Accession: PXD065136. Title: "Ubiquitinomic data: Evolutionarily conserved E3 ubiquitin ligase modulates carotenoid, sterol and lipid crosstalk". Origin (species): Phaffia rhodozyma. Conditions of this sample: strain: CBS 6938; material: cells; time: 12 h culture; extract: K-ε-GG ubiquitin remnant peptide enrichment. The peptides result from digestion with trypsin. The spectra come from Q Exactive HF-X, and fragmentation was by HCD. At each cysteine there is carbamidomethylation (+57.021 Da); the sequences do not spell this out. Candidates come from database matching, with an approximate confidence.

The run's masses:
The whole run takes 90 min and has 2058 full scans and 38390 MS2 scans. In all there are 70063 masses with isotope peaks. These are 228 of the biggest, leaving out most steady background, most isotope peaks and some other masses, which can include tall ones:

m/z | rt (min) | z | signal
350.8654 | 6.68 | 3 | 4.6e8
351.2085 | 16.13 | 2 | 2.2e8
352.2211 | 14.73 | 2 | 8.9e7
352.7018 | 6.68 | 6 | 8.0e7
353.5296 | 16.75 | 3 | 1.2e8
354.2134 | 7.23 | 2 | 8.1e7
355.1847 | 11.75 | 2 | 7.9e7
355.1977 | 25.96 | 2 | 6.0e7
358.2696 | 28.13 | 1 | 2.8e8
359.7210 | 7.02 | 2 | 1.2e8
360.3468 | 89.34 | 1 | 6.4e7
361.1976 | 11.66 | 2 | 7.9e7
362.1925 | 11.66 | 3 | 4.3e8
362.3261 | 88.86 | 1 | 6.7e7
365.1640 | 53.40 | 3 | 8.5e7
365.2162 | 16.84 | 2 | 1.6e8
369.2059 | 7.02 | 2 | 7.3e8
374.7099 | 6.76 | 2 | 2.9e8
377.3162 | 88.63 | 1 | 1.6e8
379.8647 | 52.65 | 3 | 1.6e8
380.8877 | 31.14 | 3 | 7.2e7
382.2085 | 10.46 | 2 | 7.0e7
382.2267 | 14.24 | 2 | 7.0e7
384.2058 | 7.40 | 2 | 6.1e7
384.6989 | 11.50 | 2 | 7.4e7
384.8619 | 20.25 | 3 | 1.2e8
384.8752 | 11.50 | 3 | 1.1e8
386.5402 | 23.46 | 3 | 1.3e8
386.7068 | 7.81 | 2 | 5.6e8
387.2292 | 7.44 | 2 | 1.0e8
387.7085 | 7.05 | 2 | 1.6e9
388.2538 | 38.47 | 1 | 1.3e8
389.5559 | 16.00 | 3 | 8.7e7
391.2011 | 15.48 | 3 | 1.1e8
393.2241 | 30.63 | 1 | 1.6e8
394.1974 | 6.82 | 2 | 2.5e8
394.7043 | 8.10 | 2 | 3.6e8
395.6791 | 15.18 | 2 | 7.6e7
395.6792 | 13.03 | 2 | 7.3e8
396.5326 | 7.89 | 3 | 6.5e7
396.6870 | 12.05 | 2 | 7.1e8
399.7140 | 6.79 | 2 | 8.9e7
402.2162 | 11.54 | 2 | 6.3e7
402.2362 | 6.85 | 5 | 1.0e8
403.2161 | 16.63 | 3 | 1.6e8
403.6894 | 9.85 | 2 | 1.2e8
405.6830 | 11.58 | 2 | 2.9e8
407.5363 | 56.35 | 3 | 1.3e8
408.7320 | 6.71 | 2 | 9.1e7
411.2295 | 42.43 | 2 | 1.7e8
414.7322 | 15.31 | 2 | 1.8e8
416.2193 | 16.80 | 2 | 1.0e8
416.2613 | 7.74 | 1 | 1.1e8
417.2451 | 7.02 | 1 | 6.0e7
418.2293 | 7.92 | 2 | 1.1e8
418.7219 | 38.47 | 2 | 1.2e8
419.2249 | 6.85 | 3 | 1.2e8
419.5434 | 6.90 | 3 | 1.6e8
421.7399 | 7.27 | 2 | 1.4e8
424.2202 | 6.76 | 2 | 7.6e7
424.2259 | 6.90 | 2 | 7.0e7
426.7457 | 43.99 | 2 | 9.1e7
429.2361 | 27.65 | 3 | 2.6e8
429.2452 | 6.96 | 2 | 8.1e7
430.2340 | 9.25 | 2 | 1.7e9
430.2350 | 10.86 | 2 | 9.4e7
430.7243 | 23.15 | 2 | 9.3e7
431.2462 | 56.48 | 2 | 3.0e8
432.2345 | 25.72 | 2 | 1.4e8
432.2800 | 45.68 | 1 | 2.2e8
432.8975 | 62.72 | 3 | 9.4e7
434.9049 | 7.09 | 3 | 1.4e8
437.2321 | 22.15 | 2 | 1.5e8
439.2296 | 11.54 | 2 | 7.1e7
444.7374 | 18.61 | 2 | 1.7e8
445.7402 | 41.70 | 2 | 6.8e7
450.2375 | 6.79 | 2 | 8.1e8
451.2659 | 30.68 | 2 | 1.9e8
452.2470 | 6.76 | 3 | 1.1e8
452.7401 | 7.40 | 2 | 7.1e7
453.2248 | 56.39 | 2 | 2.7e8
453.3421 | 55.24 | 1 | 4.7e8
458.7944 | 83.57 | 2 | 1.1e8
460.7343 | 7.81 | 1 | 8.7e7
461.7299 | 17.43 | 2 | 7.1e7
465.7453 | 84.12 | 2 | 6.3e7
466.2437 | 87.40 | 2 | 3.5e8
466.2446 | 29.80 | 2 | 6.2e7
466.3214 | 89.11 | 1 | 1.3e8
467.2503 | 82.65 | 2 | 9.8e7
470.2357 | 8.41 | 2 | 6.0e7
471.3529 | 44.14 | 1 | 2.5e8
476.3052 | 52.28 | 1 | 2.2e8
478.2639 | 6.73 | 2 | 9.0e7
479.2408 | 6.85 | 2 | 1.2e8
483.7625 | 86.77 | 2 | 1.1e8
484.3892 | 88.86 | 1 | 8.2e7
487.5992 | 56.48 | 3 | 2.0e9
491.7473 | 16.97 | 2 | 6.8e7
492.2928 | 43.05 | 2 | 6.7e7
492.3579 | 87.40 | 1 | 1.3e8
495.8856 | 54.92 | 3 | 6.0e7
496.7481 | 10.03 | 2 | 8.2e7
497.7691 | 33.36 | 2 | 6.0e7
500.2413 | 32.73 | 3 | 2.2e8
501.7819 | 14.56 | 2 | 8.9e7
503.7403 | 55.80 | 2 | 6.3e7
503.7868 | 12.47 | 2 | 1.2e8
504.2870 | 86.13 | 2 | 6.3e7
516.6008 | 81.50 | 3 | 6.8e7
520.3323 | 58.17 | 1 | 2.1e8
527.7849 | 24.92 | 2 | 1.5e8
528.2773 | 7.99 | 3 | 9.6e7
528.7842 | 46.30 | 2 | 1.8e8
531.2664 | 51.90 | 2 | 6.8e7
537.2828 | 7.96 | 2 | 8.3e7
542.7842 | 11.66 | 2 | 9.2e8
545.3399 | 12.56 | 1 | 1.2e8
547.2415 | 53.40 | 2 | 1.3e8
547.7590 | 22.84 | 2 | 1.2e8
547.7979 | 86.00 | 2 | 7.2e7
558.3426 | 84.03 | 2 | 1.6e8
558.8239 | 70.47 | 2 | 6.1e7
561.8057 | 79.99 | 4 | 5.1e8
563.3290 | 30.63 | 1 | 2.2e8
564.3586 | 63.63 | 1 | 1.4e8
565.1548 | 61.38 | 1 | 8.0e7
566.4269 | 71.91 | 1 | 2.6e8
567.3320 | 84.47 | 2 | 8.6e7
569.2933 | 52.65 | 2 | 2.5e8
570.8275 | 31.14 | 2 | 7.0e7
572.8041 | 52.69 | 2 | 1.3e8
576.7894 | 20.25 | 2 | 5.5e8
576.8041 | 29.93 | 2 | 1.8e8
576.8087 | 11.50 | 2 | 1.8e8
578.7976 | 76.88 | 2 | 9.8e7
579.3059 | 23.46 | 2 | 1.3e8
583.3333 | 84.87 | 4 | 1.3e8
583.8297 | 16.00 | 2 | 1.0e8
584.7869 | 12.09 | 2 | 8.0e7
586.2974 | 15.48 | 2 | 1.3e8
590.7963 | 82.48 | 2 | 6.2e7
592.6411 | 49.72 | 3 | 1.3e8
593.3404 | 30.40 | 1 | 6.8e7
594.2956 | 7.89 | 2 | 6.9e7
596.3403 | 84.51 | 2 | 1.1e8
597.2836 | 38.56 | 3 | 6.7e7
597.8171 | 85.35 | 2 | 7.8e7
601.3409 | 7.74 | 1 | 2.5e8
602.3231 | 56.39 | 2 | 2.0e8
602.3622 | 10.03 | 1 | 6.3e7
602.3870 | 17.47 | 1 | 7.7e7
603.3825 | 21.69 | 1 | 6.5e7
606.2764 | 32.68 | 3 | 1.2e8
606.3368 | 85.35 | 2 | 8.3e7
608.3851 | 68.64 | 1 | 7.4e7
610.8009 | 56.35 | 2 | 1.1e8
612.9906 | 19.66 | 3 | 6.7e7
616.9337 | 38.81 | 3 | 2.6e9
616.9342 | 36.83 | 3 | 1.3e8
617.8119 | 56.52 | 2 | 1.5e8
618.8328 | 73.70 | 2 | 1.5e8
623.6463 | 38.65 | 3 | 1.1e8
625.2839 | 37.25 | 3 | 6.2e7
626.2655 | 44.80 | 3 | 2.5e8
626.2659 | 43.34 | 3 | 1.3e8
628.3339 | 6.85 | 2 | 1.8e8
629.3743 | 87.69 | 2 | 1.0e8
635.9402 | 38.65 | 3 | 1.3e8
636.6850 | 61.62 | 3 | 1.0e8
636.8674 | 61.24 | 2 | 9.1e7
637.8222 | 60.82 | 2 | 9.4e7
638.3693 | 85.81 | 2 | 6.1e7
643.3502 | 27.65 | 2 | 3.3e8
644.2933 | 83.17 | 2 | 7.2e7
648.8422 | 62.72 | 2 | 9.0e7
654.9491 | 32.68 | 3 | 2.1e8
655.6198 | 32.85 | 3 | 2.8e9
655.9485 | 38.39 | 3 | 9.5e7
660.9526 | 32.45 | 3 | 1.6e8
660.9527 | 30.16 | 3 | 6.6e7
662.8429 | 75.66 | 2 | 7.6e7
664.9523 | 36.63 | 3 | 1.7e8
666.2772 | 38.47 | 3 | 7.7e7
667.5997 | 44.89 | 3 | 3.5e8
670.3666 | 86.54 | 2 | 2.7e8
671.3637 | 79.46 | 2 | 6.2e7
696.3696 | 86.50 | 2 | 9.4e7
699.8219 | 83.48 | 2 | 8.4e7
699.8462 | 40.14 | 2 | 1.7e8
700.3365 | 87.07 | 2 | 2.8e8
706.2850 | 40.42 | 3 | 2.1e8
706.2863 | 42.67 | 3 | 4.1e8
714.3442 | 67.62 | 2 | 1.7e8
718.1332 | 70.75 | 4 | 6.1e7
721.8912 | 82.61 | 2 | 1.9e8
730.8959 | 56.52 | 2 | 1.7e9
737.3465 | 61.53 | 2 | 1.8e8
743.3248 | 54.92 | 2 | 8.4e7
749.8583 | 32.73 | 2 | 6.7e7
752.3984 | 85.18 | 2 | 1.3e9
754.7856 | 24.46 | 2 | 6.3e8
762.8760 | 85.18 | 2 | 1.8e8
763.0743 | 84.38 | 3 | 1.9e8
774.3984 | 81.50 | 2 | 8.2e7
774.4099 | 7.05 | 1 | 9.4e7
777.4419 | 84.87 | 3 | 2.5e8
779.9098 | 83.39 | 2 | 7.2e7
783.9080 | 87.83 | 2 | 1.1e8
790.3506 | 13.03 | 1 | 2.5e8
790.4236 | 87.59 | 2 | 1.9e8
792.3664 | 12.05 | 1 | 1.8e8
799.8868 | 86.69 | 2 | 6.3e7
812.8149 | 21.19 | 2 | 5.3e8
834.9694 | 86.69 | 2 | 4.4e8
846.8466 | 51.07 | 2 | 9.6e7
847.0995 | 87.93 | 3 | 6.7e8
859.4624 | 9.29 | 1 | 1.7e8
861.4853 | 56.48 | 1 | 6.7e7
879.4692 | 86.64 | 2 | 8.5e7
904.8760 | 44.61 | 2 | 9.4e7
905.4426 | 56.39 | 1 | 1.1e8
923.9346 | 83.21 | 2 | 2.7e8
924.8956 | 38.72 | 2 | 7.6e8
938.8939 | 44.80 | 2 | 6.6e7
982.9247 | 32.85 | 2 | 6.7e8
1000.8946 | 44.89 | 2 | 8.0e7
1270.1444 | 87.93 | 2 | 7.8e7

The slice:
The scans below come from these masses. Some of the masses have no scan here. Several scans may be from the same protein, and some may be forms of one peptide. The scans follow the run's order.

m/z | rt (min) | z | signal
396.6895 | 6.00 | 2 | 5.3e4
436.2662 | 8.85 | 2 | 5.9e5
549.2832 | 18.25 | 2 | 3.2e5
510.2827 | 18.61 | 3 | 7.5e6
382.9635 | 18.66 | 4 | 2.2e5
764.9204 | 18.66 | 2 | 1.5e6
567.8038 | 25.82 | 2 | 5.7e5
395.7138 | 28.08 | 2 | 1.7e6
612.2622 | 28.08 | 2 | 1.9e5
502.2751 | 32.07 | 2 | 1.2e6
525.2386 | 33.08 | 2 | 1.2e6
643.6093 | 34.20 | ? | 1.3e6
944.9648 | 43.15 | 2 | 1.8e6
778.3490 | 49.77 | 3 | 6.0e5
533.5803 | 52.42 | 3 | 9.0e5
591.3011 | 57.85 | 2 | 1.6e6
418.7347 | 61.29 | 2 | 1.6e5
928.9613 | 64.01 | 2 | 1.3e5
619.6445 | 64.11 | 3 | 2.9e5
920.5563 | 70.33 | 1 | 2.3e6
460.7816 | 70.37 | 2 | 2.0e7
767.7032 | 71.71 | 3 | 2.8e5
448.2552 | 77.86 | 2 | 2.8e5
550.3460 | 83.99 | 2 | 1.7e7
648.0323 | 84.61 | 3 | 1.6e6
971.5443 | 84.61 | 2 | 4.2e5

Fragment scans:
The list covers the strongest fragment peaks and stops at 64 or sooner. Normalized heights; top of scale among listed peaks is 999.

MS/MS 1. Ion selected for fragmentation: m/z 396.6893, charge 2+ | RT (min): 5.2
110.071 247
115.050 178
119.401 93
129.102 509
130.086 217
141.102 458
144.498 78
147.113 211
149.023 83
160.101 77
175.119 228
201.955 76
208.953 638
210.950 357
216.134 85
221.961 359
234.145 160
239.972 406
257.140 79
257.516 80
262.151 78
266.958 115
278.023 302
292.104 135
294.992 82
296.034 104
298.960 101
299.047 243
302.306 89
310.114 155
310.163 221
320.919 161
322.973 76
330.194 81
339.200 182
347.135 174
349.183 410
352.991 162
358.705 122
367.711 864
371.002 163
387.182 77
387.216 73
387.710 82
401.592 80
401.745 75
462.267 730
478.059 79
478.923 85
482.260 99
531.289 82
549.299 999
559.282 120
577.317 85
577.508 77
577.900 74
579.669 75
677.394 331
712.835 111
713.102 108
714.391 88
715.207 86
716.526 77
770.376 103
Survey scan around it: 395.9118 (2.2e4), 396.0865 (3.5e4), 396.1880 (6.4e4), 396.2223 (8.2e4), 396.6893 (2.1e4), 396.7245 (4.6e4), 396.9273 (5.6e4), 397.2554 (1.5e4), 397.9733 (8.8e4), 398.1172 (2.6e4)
Rank 1: unassigned

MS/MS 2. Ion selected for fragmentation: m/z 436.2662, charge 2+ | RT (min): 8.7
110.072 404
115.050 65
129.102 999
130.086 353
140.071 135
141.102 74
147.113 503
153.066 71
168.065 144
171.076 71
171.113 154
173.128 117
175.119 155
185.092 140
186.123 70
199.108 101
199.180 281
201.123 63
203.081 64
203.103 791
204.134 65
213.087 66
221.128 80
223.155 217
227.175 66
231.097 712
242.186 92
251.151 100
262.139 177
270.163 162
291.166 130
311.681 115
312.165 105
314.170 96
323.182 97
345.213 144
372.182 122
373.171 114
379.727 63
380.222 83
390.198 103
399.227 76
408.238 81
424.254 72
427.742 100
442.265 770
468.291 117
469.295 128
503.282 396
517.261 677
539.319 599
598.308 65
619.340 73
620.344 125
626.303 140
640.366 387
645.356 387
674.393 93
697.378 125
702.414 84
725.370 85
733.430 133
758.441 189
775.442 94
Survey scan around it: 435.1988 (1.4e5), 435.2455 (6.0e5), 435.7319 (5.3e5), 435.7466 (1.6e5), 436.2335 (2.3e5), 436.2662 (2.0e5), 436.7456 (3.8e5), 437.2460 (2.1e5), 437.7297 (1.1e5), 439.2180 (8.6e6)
Rank 1: ILKPESGK
Confidence: 99%
Protein: Ran-specific gtpase-activating protein (A0A0F7SY04, Phaffia rhodozyma)
Peak assignments: y1 +K = 147.113, y2 +G = 204.134, y3 +S = 291.166, y5 +PE = 517.261, y6 +K = 645.356, y6^2 = 323.182, y7 +L = 758.441, y7^2 = 379.727, b2 +IL = 227.175, y1-H2O = 129.102, y1-NH3 = 130.086, y2-H2O = 186.123, a2 = 199.180
Further peaks fit a co-eluting peptide: TETPPPTK (2+, m/z 435.73): b2 = 231.097, y3 = 345.213, y4 = 442.265, y5 = 539.319, y6 = 640.366

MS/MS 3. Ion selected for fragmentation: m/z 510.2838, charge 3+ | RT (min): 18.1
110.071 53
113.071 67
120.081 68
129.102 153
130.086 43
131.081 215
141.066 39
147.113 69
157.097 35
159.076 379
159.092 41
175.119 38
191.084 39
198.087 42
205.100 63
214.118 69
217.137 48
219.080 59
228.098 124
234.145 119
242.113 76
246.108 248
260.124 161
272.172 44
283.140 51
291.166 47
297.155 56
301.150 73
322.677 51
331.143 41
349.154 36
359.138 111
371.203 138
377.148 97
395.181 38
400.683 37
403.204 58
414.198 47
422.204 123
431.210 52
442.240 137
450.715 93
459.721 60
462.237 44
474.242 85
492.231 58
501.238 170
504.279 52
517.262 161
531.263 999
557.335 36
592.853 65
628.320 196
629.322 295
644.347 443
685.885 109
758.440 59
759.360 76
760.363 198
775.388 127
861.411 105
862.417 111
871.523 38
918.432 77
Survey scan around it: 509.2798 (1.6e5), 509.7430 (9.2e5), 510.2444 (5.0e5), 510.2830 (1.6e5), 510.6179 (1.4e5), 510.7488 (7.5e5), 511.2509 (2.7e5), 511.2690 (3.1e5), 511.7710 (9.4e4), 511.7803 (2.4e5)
Against scan 2, this peptide measures about 657.31 Da heavier. Shared peaks include scan 2's y1, y3, y5 and y7.
Rank 1: GTGEAK(gg)ILKPESGK
Confidence: 98%
Protein: Ran-specific gtpase-activating protein (A0A0F7SY04, Phaffia rhodozyma)
Peak assignments: y1 +K = 147.113, y3 +SG = 291.166, y5 +PE = 517.262, y7 +LK = 758.440, y8 +I = 871.523, y9^2 +K(gg) = 557.335, y10^2 +A = 592.853, y12^2 +GE = 685.885, b2 +GT = 159.076, y1-H2O = 129.102, y1-NH3 = 130.086, b2-H2O = 141.066, b3-H2O = 198.087, a2 = 131.081, precursor-H2O^3 = 504.279
Further peaks fit a co-eluting peptide: TGSMIGANGGR (2+, m/z 510.75): y1 = 175.119, b3 = 246.108, b4 = 377.148, y4 = 403.204, y5 = 474.242, y6 = 531.263, y7 = 644.347, y8 = 775.388, y9 = 862.417

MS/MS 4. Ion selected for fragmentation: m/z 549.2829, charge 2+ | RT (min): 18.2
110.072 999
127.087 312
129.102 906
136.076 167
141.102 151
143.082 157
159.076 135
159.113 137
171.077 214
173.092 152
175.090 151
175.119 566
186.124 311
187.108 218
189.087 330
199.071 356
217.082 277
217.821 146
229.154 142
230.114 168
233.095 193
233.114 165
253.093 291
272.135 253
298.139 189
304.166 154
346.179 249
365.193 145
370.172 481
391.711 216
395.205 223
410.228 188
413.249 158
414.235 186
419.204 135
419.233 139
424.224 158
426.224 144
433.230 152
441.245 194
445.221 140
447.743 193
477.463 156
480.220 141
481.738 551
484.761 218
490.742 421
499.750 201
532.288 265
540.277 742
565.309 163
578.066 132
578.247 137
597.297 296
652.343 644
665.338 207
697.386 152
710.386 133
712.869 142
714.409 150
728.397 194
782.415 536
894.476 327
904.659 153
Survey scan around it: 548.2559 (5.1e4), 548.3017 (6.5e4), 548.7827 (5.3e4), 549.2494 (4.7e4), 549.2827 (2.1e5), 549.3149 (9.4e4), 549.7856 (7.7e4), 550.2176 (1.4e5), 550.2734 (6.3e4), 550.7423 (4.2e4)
Rank 1: no reliable match

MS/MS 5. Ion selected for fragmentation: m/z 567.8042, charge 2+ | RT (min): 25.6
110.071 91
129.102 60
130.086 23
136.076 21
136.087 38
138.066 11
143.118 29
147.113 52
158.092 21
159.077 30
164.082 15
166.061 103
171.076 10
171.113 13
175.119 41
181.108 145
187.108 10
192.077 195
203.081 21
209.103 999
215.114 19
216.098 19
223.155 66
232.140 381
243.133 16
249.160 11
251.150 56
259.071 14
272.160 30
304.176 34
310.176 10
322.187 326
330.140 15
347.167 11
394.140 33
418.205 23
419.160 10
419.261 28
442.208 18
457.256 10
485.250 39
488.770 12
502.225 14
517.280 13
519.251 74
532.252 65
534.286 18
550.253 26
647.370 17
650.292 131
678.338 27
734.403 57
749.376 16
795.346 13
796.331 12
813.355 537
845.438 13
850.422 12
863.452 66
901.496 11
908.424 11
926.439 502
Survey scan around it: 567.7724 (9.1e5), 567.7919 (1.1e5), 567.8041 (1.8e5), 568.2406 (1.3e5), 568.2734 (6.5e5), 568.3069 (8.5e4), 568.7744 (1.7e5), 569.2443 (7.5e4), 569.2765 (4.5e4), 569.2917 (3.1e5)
Rank 1: TGLESLDGSKK
Confidence: 90%
Protein: rRNA-processing protein EFG1 (A0A0F7SME9, Phaffia rhodozyma)
Peak assignments: y1 +K = 147.113, y4 +GSK = 419.261, y5 +D = 534.286, y6 +L = 647.370, y7 +S = 734.403, y8 +E = 863.452, y9^2 +L = 488.770, y10^2 +G = 517.280, b2 +TG = 159.077, b3 +L = 272.160, y1-H2O = 129.102, y1-NH3 = 130.086, y8-H2O = 845.438
Further peaks fit a co-eluting peptide: AHIYMTADGR (2+, m/z 567.77): y1 = 175.119, b2 = 209.103, y2 = 232.140, b3 = 322.187, y3 = 347.167, y4 = 418.205, b4 = 485.250, y5 = 519.251, y6 = 650.292, y7 = 813.355, y8 = 926.439

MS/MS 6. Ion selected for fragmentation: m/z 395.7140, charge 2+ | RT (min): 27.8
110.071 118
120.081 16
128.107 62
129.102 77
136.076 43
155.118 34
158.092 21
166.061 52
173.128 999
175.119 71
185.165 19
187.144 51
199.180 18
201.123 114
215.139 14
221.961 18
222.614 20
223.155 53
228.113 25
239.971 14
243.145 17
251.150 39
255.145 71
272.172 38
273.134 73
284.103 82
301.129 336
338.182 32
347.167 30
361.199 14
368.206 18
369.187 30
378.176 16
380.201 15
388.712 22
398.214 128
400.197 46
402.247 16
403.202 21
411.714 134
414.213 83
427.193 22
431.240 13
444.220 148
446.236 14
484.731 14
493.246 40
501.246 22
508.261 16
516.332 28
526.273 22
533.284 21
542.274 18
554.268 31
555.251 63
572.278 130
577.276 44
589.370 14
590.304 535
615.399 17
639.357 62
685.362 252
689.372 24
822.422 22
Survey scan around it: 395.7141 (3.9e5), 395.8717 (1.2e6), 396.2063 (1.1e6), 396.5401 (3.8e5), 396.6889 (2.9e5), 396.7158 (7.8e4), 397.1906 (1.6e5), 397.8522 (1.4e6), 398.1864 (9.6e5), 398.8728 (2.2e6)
Rank 1: TVGFNPR
Confidence: 99%
Protein: WD40/YVTN repeat-like-containing domain (A0A0F7STV4, Phaffia rhodozyma)
Peak assignments: y1 +R = 175.119, y2 +P = 272.172, y4 +FN = 533.284, y5 +G = 590.304, y6 +V = 689.372, b2 +TV = 201.123, y1-NH3 = 158.092, y2-NH3 = 255.145, y3-H2O = 368.206, y3-NH3 = 369.187, b5-H2O = 501.246, a2 = 173.128, imm F = 120.081

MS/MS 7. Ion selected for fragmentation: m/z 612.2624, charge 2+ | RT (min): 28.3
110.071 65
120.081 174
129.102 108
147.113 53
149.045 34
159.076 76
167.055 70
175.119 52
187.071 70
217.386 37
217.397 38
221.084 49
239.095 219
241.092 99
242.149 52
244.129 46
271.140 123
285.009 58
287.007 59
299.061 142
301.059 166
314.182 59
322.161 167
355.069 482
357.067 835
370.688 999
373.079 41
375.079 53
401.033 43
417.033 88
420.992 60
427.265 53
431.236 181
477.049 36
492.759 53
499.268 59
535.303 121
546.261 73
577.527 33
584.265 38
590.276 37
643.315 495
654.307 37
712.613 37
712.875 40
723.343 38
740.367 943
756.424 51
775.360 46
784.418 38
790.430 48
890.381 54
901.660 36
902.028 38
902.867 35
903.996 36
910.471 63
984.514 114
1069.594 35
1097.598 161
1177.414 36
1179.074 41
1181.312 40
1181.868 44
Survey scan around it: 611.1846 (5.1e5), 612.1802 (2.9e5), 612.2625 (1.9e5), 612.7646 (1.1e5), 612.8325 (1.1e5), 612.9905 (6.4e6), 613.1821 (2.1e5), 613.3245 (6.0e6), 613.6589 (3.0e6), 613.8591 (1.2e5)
Rank 1: DAFDNAAEENK
Confidence: 99%
Protein: Ran-specific gtpase-activating protein (A0A0F7SY04, Phaffia rhodozyma)
Peak assignments: y1 +K = 147.113, y5 = 590.276, y7 +NA = 775.360, y8 +D = 890.381, b2 +DA = 187.071, y1-H2O = 129.102, y2-NH3 = 244.129, y6-H2O = 643.315, y6-H2O^2 = 322.161, a2 = 159.076, imm F = 120.081

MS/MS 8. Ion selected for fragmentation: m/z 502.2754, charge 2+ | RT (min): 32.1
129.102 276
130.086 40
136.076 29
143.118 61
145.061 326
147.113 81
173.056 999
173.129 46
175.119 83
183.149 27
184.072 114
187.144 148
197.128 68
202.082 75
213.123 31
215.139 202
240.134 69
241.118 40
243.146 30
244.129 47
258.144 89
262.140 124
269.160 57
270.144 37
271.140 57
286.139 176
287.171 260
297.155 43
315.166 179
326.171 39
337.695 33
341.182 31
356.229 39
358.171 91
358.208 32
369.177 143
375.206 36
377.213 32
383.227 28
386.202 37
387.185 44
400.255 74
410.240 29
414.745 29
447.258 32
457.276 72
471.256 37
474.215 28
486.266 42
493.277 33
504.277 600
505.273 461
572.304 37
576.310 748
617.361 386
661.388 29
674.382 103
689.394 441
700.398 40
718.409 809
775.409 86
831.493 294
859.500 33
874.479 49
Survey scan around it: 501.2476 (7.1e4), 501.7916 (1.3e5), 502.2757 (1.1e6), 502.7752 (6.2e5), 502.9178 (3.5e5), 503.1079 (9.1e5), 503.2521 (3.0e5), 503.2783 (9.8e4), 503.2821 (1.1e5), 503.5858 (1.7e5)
Rank 1: not identified

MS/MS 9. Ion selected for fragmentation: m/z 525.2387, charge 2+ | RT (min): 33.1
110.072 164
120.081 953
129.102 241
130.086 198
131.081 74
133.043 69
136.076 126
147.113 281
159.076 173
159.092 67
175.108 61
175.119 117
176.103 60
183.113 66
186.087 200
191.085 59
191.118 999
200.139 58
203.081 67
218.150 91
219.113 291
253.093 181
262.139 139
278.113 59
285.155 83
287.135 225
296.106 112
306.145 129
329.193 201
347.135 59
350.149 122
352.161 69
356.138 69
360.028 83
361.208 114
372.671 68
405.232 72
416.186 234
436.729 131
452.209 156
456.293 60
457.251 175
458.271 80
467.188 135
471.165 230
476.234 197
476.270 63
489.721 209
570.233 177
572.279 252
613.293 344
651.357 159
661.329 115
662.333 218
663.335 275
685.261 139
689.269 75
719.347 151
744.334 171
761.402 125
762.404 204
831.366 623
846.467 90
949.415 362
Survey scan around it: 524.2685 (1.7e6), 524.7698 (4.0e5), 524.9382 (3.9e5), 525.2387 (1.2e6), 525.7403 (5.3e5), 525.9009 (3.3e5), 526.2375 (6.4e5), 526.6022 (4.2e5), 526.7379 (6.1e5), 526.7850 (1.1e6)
Rank 1: AFSMHDVDK
Confidence: 99%
Protein: Arginase (A0A0F7SQM5, Phaffia rhodozyma)
Peak assignments: y1 +K = 147.113, y2 +D = 262.139, y3 +V = 361.208, y4 +D = 476.234, y5 +H = 613.293, y6 +M = 744.334, y6^2 = 372.671, y7 +S = 831.366, y7^2 = 416.186, y8^2 +F = 489.721, b2 +AF = 219.113, b3 +S = 306.145, b6 +MHD = 689.269, y1-H2O = 129.102, y1-NH3 = 130.086, a2 = 191.118, internal-HD = 253.093, internal-HDV = 352.161, internal-SMH = 356.138, internal-HDVD = 467.188, internal-SMHD = 471.165, imm H = 110.072, imm F = 120.081

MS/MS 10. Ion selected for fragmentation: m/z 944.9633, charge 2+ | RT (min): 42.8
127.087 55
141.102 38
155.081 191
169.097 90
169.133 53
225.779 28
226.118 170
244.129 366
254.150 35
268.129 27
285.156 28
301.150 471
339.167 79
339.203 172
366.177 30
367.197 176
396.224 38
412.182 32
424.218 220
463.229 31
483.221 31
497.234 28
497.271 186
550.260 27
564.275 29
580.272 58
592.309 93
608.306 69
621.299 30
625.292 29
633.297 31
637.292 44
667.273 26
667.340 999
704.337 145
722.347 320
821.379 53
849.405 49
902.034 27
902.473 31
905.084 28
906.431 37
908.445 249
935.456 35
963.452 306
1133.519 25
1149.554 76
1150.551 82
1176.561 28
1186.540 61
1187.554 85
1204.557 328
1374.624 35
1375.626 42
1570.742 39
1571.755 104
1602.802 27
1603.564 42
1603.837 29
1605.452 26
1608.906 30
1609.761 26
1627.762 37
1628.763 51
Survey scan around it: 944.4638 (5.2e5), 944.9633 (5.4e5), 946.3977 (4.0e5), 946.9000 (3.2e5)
Rank 1: not identified

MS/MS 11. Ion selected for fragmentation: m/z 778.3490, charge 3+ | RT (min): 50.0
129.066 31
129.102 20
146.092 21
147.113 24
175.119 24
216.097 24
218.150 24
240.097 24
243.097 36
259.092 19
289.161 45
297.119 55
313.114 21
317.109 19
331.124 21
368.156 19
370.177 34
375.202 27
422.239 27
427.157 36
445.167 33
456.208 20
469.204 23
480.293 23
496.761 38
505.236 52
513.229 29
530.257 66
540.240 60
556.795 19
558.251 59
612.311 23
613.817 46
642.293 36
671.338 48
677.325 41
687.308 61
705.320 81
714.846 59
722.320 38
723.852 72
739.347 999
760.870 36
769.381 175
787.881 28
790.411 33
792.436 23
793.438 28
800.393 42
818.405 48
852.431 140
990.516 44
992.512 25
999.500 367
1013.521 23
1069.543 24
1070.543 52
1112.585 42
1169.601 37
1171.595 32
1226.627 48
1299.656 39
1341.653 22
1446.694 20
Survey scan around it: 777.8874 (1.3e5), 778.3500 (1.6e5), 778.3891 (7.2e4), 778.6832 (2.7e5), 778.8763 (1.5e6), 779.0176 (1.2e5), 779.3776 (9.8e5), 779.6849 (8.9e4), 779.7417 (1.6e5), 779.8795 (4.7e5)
Rank 1: (ac)-AEEDNSAGAPETEPHFEPVHK
Confidence: 90%
Protein: Ran-specific gtpase-activating protein (A0A0F7SY04, Phaffia rhodozyma)
Peak assignments: y1 +K = 147.113, y4 +PVH = 480.293, y8 = 990.516, y12 = 1446.694, y12^2 = 723.852, y14^2 +GA = 787.881, b2 +(ac)-AE = 243.097, y1-H2O = 129.102, y12-H2O^2 = 714.846

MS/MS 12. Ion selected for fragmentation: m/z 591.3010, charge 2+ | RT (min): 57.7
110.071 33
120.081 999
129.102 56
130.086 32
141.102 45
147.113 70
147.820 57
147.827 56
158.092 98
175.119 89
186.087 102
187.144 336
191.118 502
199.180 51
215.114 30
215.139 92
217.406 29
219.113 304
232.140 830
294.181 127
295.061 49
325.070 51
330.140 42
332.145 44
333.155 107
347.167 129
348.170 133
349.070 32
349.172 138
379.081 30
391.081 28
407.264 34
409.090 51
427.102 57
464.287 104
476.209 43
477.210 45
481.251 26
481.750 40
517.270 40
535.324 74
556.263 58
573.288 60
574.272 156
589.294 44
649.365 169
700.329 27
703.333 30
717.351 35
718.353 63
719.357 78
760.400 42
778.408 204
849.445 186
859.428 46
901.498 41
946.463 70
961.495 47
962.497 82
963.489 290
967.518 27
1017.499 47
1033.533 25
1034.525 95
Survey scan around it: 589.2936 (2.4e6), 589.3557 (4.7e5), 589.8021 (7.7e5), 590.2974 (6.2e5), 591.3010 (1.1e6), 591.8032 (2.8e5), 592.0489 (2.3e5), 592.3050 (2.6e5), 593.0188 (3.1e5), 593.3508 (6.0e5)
Rank 1: FANAENAGLFK
Confidence: 99%
Protein: Ran-specific gtpase-activating protein (A0A0F7SY04, Phaffia rhodozyma)
Peak assignments: y1 +K = 147.113, y2 +F = 294.181, y3 +L = 407.264, y4 +G = 464.287, y5 +A = 535.324, y6 +N = 649.365, y7 +E = 778.408, y8 +A = 849.445, y9 +N = 963.489, y10 +A = 1034.525, b2 +FA = 219.113, b3 +N = 333.155, y1-H2O = 129.102, y1-NH3 = 130.086, y7-H2O = 760.400, y9-NH3 = 946.463, y10-NH3 = 1017.499, a2 = 191.118, internal-AN-CO = 158.092, internal-AN = 186.087, imm F = 120.081

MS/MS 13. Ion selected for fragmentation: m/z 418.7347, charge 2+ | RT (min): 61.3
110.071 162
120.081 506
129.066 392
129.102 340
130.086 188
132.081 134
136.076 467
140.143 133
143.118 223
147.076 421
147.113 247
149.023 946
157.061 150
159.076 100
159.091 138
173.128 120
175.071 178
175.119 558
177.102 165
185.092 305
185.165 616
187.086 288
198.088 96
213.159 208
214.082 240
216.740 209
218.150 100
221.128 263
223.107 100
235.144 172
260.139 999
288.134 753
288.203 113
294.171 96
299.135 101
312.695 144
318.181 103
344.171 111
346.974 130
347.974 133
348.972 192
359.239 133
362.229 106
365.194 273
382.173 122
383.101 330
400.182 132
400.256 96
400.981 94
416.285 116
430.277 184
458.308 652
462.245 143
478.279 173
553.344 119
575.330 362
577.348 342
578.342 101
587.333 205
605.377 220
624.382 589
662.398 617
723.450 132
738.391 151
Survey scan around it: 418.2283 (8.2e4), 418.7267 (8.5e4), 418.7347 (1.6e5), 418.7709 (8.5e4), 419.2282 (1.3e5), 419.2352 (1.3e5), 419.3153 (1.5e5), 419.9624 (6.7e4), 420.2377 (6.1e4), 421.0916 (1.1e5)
Rank 1: SSGFGLLR
Confidence: 99%
Protein: FOG: Predicted E3 ubiquitin ligase (A0A0F7SM12, Phaffia rhodozyma)
Peak assignments: y1 +R = 175.119, y2 +L = 288.203, y4 +GL = 458.308, y5 +F = 605.377, y6 +G = 662.398, b2 +SS = 175.071, b2-H2O = 157.061, b3-H2O = 214.082, a2 = 147.076, internal-FGL = 318.181, imm F = 120.081

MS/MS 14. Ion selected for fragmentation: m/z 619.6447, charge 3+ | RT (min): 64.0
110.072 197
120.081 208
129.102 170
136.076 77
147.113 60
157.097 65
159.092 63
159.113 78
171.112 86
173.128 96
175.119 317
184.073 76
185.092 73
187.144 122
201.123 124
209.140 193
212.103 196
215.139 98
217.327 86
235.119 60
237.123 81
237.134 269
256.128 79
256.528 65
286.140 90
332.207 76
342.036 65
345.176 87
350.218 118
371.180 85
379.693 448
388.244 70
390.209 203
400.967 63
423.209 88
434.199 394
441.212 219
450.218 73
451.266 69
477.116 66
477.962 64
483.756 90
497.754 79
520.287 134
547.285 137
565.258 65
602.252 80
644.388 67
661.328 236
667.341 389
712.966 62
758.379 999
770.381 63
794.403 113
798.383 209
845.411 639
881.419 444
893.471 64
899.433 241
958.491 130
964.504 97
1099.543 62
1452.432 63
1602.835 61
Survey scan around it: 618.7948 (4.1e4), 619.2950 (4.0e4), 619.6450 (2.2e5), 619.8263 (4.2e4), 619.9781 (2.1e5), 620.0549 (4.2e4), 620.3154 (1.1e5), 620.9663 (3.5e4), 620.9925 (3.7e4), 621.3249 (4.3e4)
Rank 1: HVITTDMTLSPNIGSDR
Confidence: 99%
Protein: Ran-specific gtpase-activating protein (A0A0F7SY04, Phaffia rhodozyma)
Peak assignments: y1 +R = 175.119, y4 +GSD = 434.199, y5 +I = 547.285, y6 +N = 661.328, y7 +P = 758.379, y7^2 = 379.693, y8 +S = 845.411, y8^2 = 423.209, y9 +L = 958.491, b2 +HV = 237.134, b3 +I = 350.218, b4 +T = 451.266, b6 +TD = 667.341, b7 +M = 798.383, b8 +T = 899.433, b8^2 = 450.218, b10 +LS = 1099.543, y7-NH3^2 = 371.180, b3-H2O = 332.207, b8-H2O = 881.419, b8-H2O^2 = 441.212, b9-H2O^2 = 497.754, a2 = 209.140, a7 = 770.381, internal-SP-CO = 157.097, internal-IG = 171.112, internal-LS-CO = 173.128, internal-SP = 185.092, internal-IT-CO = 187.144, internal-LS = 201.123, internal-PN = 212.103, internal-IT = 215.139, imm H = 110.072

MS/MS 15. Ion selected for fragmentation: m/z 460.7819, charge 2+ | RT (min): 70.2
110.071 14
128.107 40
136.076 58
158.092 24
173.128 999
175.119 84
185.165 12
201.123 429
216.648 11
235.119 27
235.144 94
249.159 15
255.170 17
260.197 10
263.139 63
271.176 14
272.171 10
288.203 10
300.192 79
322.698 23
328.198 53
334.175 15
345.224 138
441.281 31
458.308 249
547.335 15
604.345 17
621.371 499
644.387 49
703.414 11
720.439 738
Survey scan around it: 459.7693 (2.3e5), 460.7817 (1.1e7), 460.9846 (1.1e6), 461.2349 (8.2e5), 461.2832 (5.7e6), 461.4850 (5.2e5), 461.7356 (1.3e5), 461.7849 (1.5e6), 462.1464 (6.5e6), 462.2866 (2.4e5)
Rank 1: SIVYIGLR
Confidence: 99%
Protein: Arginase (A0A0F7SQM5, Phaffia rhodozyma)
Peak assignments: y1 +R = 175.119, y2 +L = 288.203, y3 +G = 345.224, y4 +I = 458.308, y5 +Y = 621.371, y6 +V = 720.439, b2 +SI = 201.123, b3 +V = 300.192, y1-NH3 = 158.092, y2-NH3 = 271.176, y3-NH3 = 328.198, y4-NH3 = 441.281, y5-NH3 = 604.345, y6-NH3 = 703.414, a2 = 173.128, internal-VY-CO = 235.144, internal-VY = 263.139, internal-YIG = 334.175, imm Y = 136.076

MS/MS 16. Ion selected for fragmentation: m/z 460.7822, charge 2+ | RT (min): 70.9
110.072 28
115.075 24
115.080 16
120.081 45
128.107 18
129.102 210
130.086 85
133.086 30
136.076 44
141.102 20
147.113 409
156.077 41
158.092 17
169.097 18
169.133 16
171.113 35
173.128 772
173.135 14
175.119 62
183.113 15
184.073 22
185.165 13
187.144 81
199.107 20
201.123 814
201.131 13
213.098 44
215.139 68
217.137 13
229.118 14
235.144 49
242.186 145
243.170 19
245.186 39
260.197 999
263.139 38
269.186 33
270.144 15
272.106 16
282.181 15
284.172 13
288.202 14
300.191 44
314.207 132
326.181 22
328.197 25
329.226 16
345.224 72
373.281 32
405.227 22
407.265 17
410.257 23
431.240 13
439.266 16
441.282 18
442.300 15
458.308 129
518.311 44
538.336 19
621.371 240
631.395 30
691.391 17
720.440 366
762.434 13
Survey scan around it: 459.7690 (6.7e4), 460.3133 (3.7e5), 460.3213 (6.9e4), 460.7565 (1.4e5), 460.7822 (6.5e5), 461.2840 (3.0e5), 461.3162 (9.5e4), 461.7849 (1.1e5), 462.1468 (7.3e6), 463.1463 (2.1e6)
Same precursor as scan 15. The peaks in common include that scan's b2, b3, y1, y2, y3, y4, y5 and y6.
Rank 1: SIVYIGLR
Confidence: 99%
Protein: Arginase (A0A0F7SQM5, Phaffia rhodozyma)
Peak assignments: y1 +R = 175.119, y2 +L = 288.202, y3 +G = 345.224, y4 +I = 458.308, y5 +Y = 621.371, y6 +V = 720.440, b2 +SI = 201.123, b3 +V = 300.191, y1-NH3 = 158.092, y3-NH3 = 328.197, y4-NH3 = 441.282, b2-H2O = 183.113, b3-H2O = 282.181, a2 = 173.128, internal-IG = 171.113, internal-VY-CO = 235.144, internal-VY = 263.139, imm Y = 136.076

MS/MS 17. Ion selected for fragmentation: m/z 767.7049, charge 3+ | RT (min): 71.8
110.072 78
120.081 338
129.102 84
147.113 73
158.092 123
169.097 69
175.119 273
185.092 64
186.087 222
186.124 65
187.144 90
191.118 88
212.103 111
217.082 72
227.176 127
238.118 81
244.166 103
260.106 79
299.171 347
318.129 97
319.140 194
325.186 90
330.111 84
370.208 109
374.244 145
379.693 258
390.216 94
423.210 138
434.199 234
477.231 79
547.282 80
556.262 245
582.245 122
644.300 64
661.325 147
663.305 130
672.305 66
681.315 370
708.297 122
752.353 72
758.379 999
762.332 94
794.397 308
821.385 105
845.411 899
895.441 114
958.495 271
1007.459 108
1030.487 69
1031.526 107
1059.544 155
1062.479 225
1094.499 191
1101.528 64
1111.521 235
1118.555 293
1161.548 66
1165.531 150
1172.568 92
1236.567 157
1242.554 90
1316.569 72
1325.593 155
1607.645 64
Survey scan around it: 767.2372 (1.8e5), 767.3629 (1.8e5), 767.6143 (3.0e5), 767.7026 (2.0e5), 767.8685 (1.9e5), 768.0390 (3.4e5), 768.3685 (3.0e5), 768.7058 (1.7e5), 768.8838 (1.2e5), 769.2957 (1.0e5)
Relative to scan 14, this peptide measures about 444.18 Da heavier. The peaks in common include scan 14's y4, y5, y6, y7, y7^2, y8, y8^2 and y9. Moved by the same mass: scan 14's b2 to 681.315 (b6 here), b3 to 794.397 (b7 here), b4 to 895.441 (b8 here), b6 to 1111.521 (b10 here), b7 to 1242.554 (b11 here).
Rank 1: VCANHVITTDMTLSPNIGSDR
Confidence: 99%
Protein: Ran-specific gtpase-activating protein (A0A0F7SY04, Phaffia rhodozyma)
Peak assignments: y1 +R = 175.119, y4 +GSD = 434.199, y5 +I = 547.282, y6 +N = 661.325, y7 +P = 758.379, y7^2 = 379.693, y8 +S = 845.411, y8^2 = 423.210, y9 +L = 958.495, y10 +T = 1059.544, y20^2 = 1101.528, b2 +VC = 260.106, b5 +ANH = 582.245, b6 +V = 681.315, b7 +I = 794.397, b8 +T = 895.441, b10 +TD = 1111.521, b10^2 = 556.262, b11 +M = 1242.554, b12^2 +T = 672.305, y1-NH3 = 158.092, y6-NH3 = 644.300, y11-H2O = 1172.568, b6-H2O = 663.305, b10-NH3 = 1094.499, b12-H2O = 1325.593, internal-SP = 185.092, internal-AN = 186.087, internal-PN = 212.103, internal-TD = 217.082, internal-TTD = 318.129, internal-PNI = 325.186, imm H = 110.072

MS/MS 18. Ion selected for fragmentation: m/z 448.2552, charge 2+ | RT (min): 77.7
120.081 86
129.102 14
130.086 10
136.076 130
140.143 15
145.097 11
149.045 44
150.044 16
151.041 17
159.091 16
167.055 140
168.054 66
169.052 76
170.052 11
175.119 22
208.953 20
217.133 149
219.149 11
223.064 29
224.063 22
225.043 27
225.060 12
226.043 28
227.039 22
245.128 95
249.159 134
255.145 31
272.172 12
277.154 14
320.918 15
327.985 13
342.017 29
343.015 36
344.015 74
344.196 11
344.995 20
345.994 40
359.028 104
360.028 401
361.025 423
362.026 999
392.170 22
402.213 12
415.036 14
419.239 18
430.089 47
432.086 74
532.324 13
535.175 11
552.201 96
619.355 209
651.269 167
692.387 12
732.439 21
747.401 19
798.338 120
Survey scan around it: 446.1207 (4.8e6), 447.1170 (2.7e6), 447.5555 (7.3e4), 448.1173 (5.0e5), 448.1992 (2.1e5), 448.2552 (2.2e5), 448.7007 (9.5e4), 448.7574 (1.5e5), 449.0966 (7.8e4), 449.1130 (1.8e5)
Rank 1: YISLFPR
Confidence: 99%
Protein: rRNA-processing protein EFG1 (A0A0F7SME9, Phaffia rhodozyma)
Peak assignments: y1 +R = 175.119, y2 +P = 272.172, y3 +F = 419.239, y4 +L = 532.324, y5 +S = 619.355, y6 +I = 732.439, b2 +YI = 277.154, y2-NH3 = 255.145, y3-NH3 = 402.213, a2 = 249.159, imm F = 120.081, imm Y = 136.076

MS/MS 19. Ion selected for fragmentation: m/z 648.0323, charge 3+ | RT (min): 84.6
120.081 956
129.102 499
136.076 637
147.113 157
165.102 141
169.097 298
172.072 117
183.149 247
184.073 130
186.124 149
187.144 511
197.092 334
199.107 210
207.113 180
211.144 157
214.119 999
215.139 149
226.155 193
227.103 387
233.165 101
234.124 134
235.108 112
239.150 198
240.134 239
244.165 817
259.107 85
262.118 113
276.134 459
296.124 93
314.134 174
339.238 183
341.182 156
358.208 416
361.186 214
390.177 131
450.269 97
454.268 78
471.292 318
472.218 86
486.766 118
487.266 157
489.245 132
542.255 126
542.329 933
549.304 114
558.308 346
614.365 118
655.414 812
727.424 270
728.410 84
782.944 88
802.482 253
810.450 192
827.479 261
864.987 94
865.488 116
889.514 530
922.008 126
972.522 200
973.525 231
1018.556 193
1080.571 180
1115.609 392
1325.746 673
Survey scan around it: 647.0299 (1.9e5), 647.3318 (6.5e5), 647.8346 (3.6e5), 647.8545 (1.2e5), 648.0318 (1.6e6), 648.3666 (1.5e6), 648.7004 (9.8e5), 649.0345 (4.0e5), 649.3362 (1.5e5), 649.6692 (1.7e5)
Rank 1: VNFQKPLPESFLALNPK
Confidence: 99%
Protein: Arginase (A0A0F7SQM5, Phaffia rhodozyma)
Peak assignments: y1 +K = 147.113, y2 +P = 244.165, y3 +N = 358.208, y4 +L = 471.292, y5 +A = 542.329, y6 +L = 655.414, y7 +F = 802.482, y8 +S = 889.514, y9 +E = 1018.556, y10 +P = 1115.609, y10^2 = 558.308, y12 +PL = 1325.746, y13^2 +K = 727.424, y15^2 +FQ = 864.987, y16^2 +N = 922.008, b2 +VN = 214.119, b3 +F = 361.186, b4 +Q = 489.245, b7 +KPL = 827.479, y1-H2O = 129.102, y2-H2O = 226.155, y3-NH3 = 341.182, y4-NH3 = 454.268, y10-H2O^2 = 549.304, y14-NH3^2 = 782.944, b2-NH3 = 197.092, b4-NH3 = 472.218, b7-NH3 = 810.450, a2 = 186.124, internal-PL-CO = 183.149, internal-PE-CO = 199.107, internal-SF-CO = 207.113, internal-PL = 211.144, internal-PE = 227.103, internal-NF-CO = 234.124, internal-SF = 235.108, internal-NF = 262.118, internal-FQ = 276.134, internal-PES-H2O = 296.124, internal-PES = 314.134, internal-KPL = 339.238, internal-NFQ = 390.177, imm F = 120.081, y15^2+i = 865.488

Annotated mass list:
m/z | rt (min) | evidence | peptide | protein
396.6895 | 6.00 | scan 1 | unknown | -
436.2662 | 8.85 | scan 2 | ILKPESGK | Ran-specific gtpase-activating protein (A0A0F7SY04)
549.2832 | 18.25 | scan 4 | unknown | -
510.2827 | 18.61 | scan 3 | GTGEAK(gg)ILKPESGK | Ran-specific gtpase-activating protein (A0A0F7SY04)
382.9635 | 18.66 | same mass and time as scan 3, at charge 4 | GTGEAK(gg)ILKPESGK | Ran-specific gtpase-activating protein (A0A0F7SY04)
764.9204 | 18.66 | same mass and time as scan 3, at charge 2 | GTGEAK(gg)ILKPESGK | Ran-specific gtpase-activating protein (A0A0F7SY04)
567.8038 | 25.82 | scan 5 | TGLESLDGSKK | rRNA-processing protein EFG1 (A0A0F7SME9)
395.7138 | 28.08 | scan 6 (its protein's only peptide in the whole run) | TVGFNPR | WD40/YVTN repeat-like-containing domain (A0A0F7STV4) (rests on one peptide)
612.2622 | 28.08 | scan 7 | DAFDNAAEENK | Ran-specific gtpase-activating protein (A0A0F7SY04)
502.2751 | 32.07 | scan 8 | unknown | -
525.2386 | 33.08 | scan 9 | AFSMHDVDK | Arginase (A0A0F7SQM5)
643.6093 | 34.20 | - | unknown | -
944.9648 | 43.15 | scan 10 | unknown | -
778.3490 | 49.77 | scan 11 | (ac)-AEEDNSAGAPETEPHFEPVHK | Ran-specific gtpase-activating protein (A0A0F7SY04)
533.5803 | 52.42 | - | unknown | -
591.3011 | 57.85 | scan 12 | FANAENAGLFK | Ran-specific gtpase-activating protein (A0A0F7SY04)
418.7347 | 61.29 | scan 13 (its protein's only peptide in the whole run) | SSGFGLLR | FOG: Predicted E3 ubiquitin ligase (A0A0F7SM12) (rests on one peptide)
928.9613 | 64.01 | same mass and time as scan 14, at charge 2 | HVITTDMTLSPNIGSDR | Ran-specific gtpase-activating protein (A0A0F7SY04)
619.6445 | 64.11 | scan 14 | HVITTDMTLSPNIGSDR | Ran-specific gtpase-activating protein (A0A0F7SY04)
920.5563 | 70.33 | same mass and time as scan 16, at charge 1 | SIVYIGLR | Arginase (A0A0F7SQM5)
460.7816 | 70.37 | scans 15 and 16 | SIVYIGLR | Arginase (A0A0F7SQM5)
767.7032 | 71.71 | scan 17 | VCANHVITTDMTLSPNIGSDR | Ran-specific gtpase-activating protein (A0A0F7SY04)
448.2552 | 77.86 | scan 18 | YISLFPR | rRNA-processing protein EFG1 (A0A0F7SME9)
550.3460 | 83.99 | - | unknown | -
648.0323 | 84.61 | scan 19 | VNFQKPLPESFLALNPK | Arginase (A0A0F7SQM5)
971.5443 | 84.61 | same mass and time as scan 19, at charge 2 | VNFQKPLPESFLALNPK | Arginase (A0A0F7SQM5)

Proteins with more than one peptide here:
- Scans 2, 3, 7, 11, 12, 14 and 17: 7 peptides of Ran-specific gtpase-activating protein (A0A0F7SY04, Phaffia rhodozyma). These scans cover residues 2-22, 60-73, 86-106 and 130-151 of its 238 residues.
- Scans 5 and 18: 2 peptides of rRNA-processing protein EFG1 (A0A0F7SME9, Phaffia rhodozyma). These scans cover residues 186-192 and 279-289 of its 312 residues.
- Scans 9, 15, 16 and 19: 3 peptides of Arginase (A0A0F7SQM5, Phaffia rhodozyma). These scans cover residues 66-82, 195-202 and 219-227 of its 330 residues.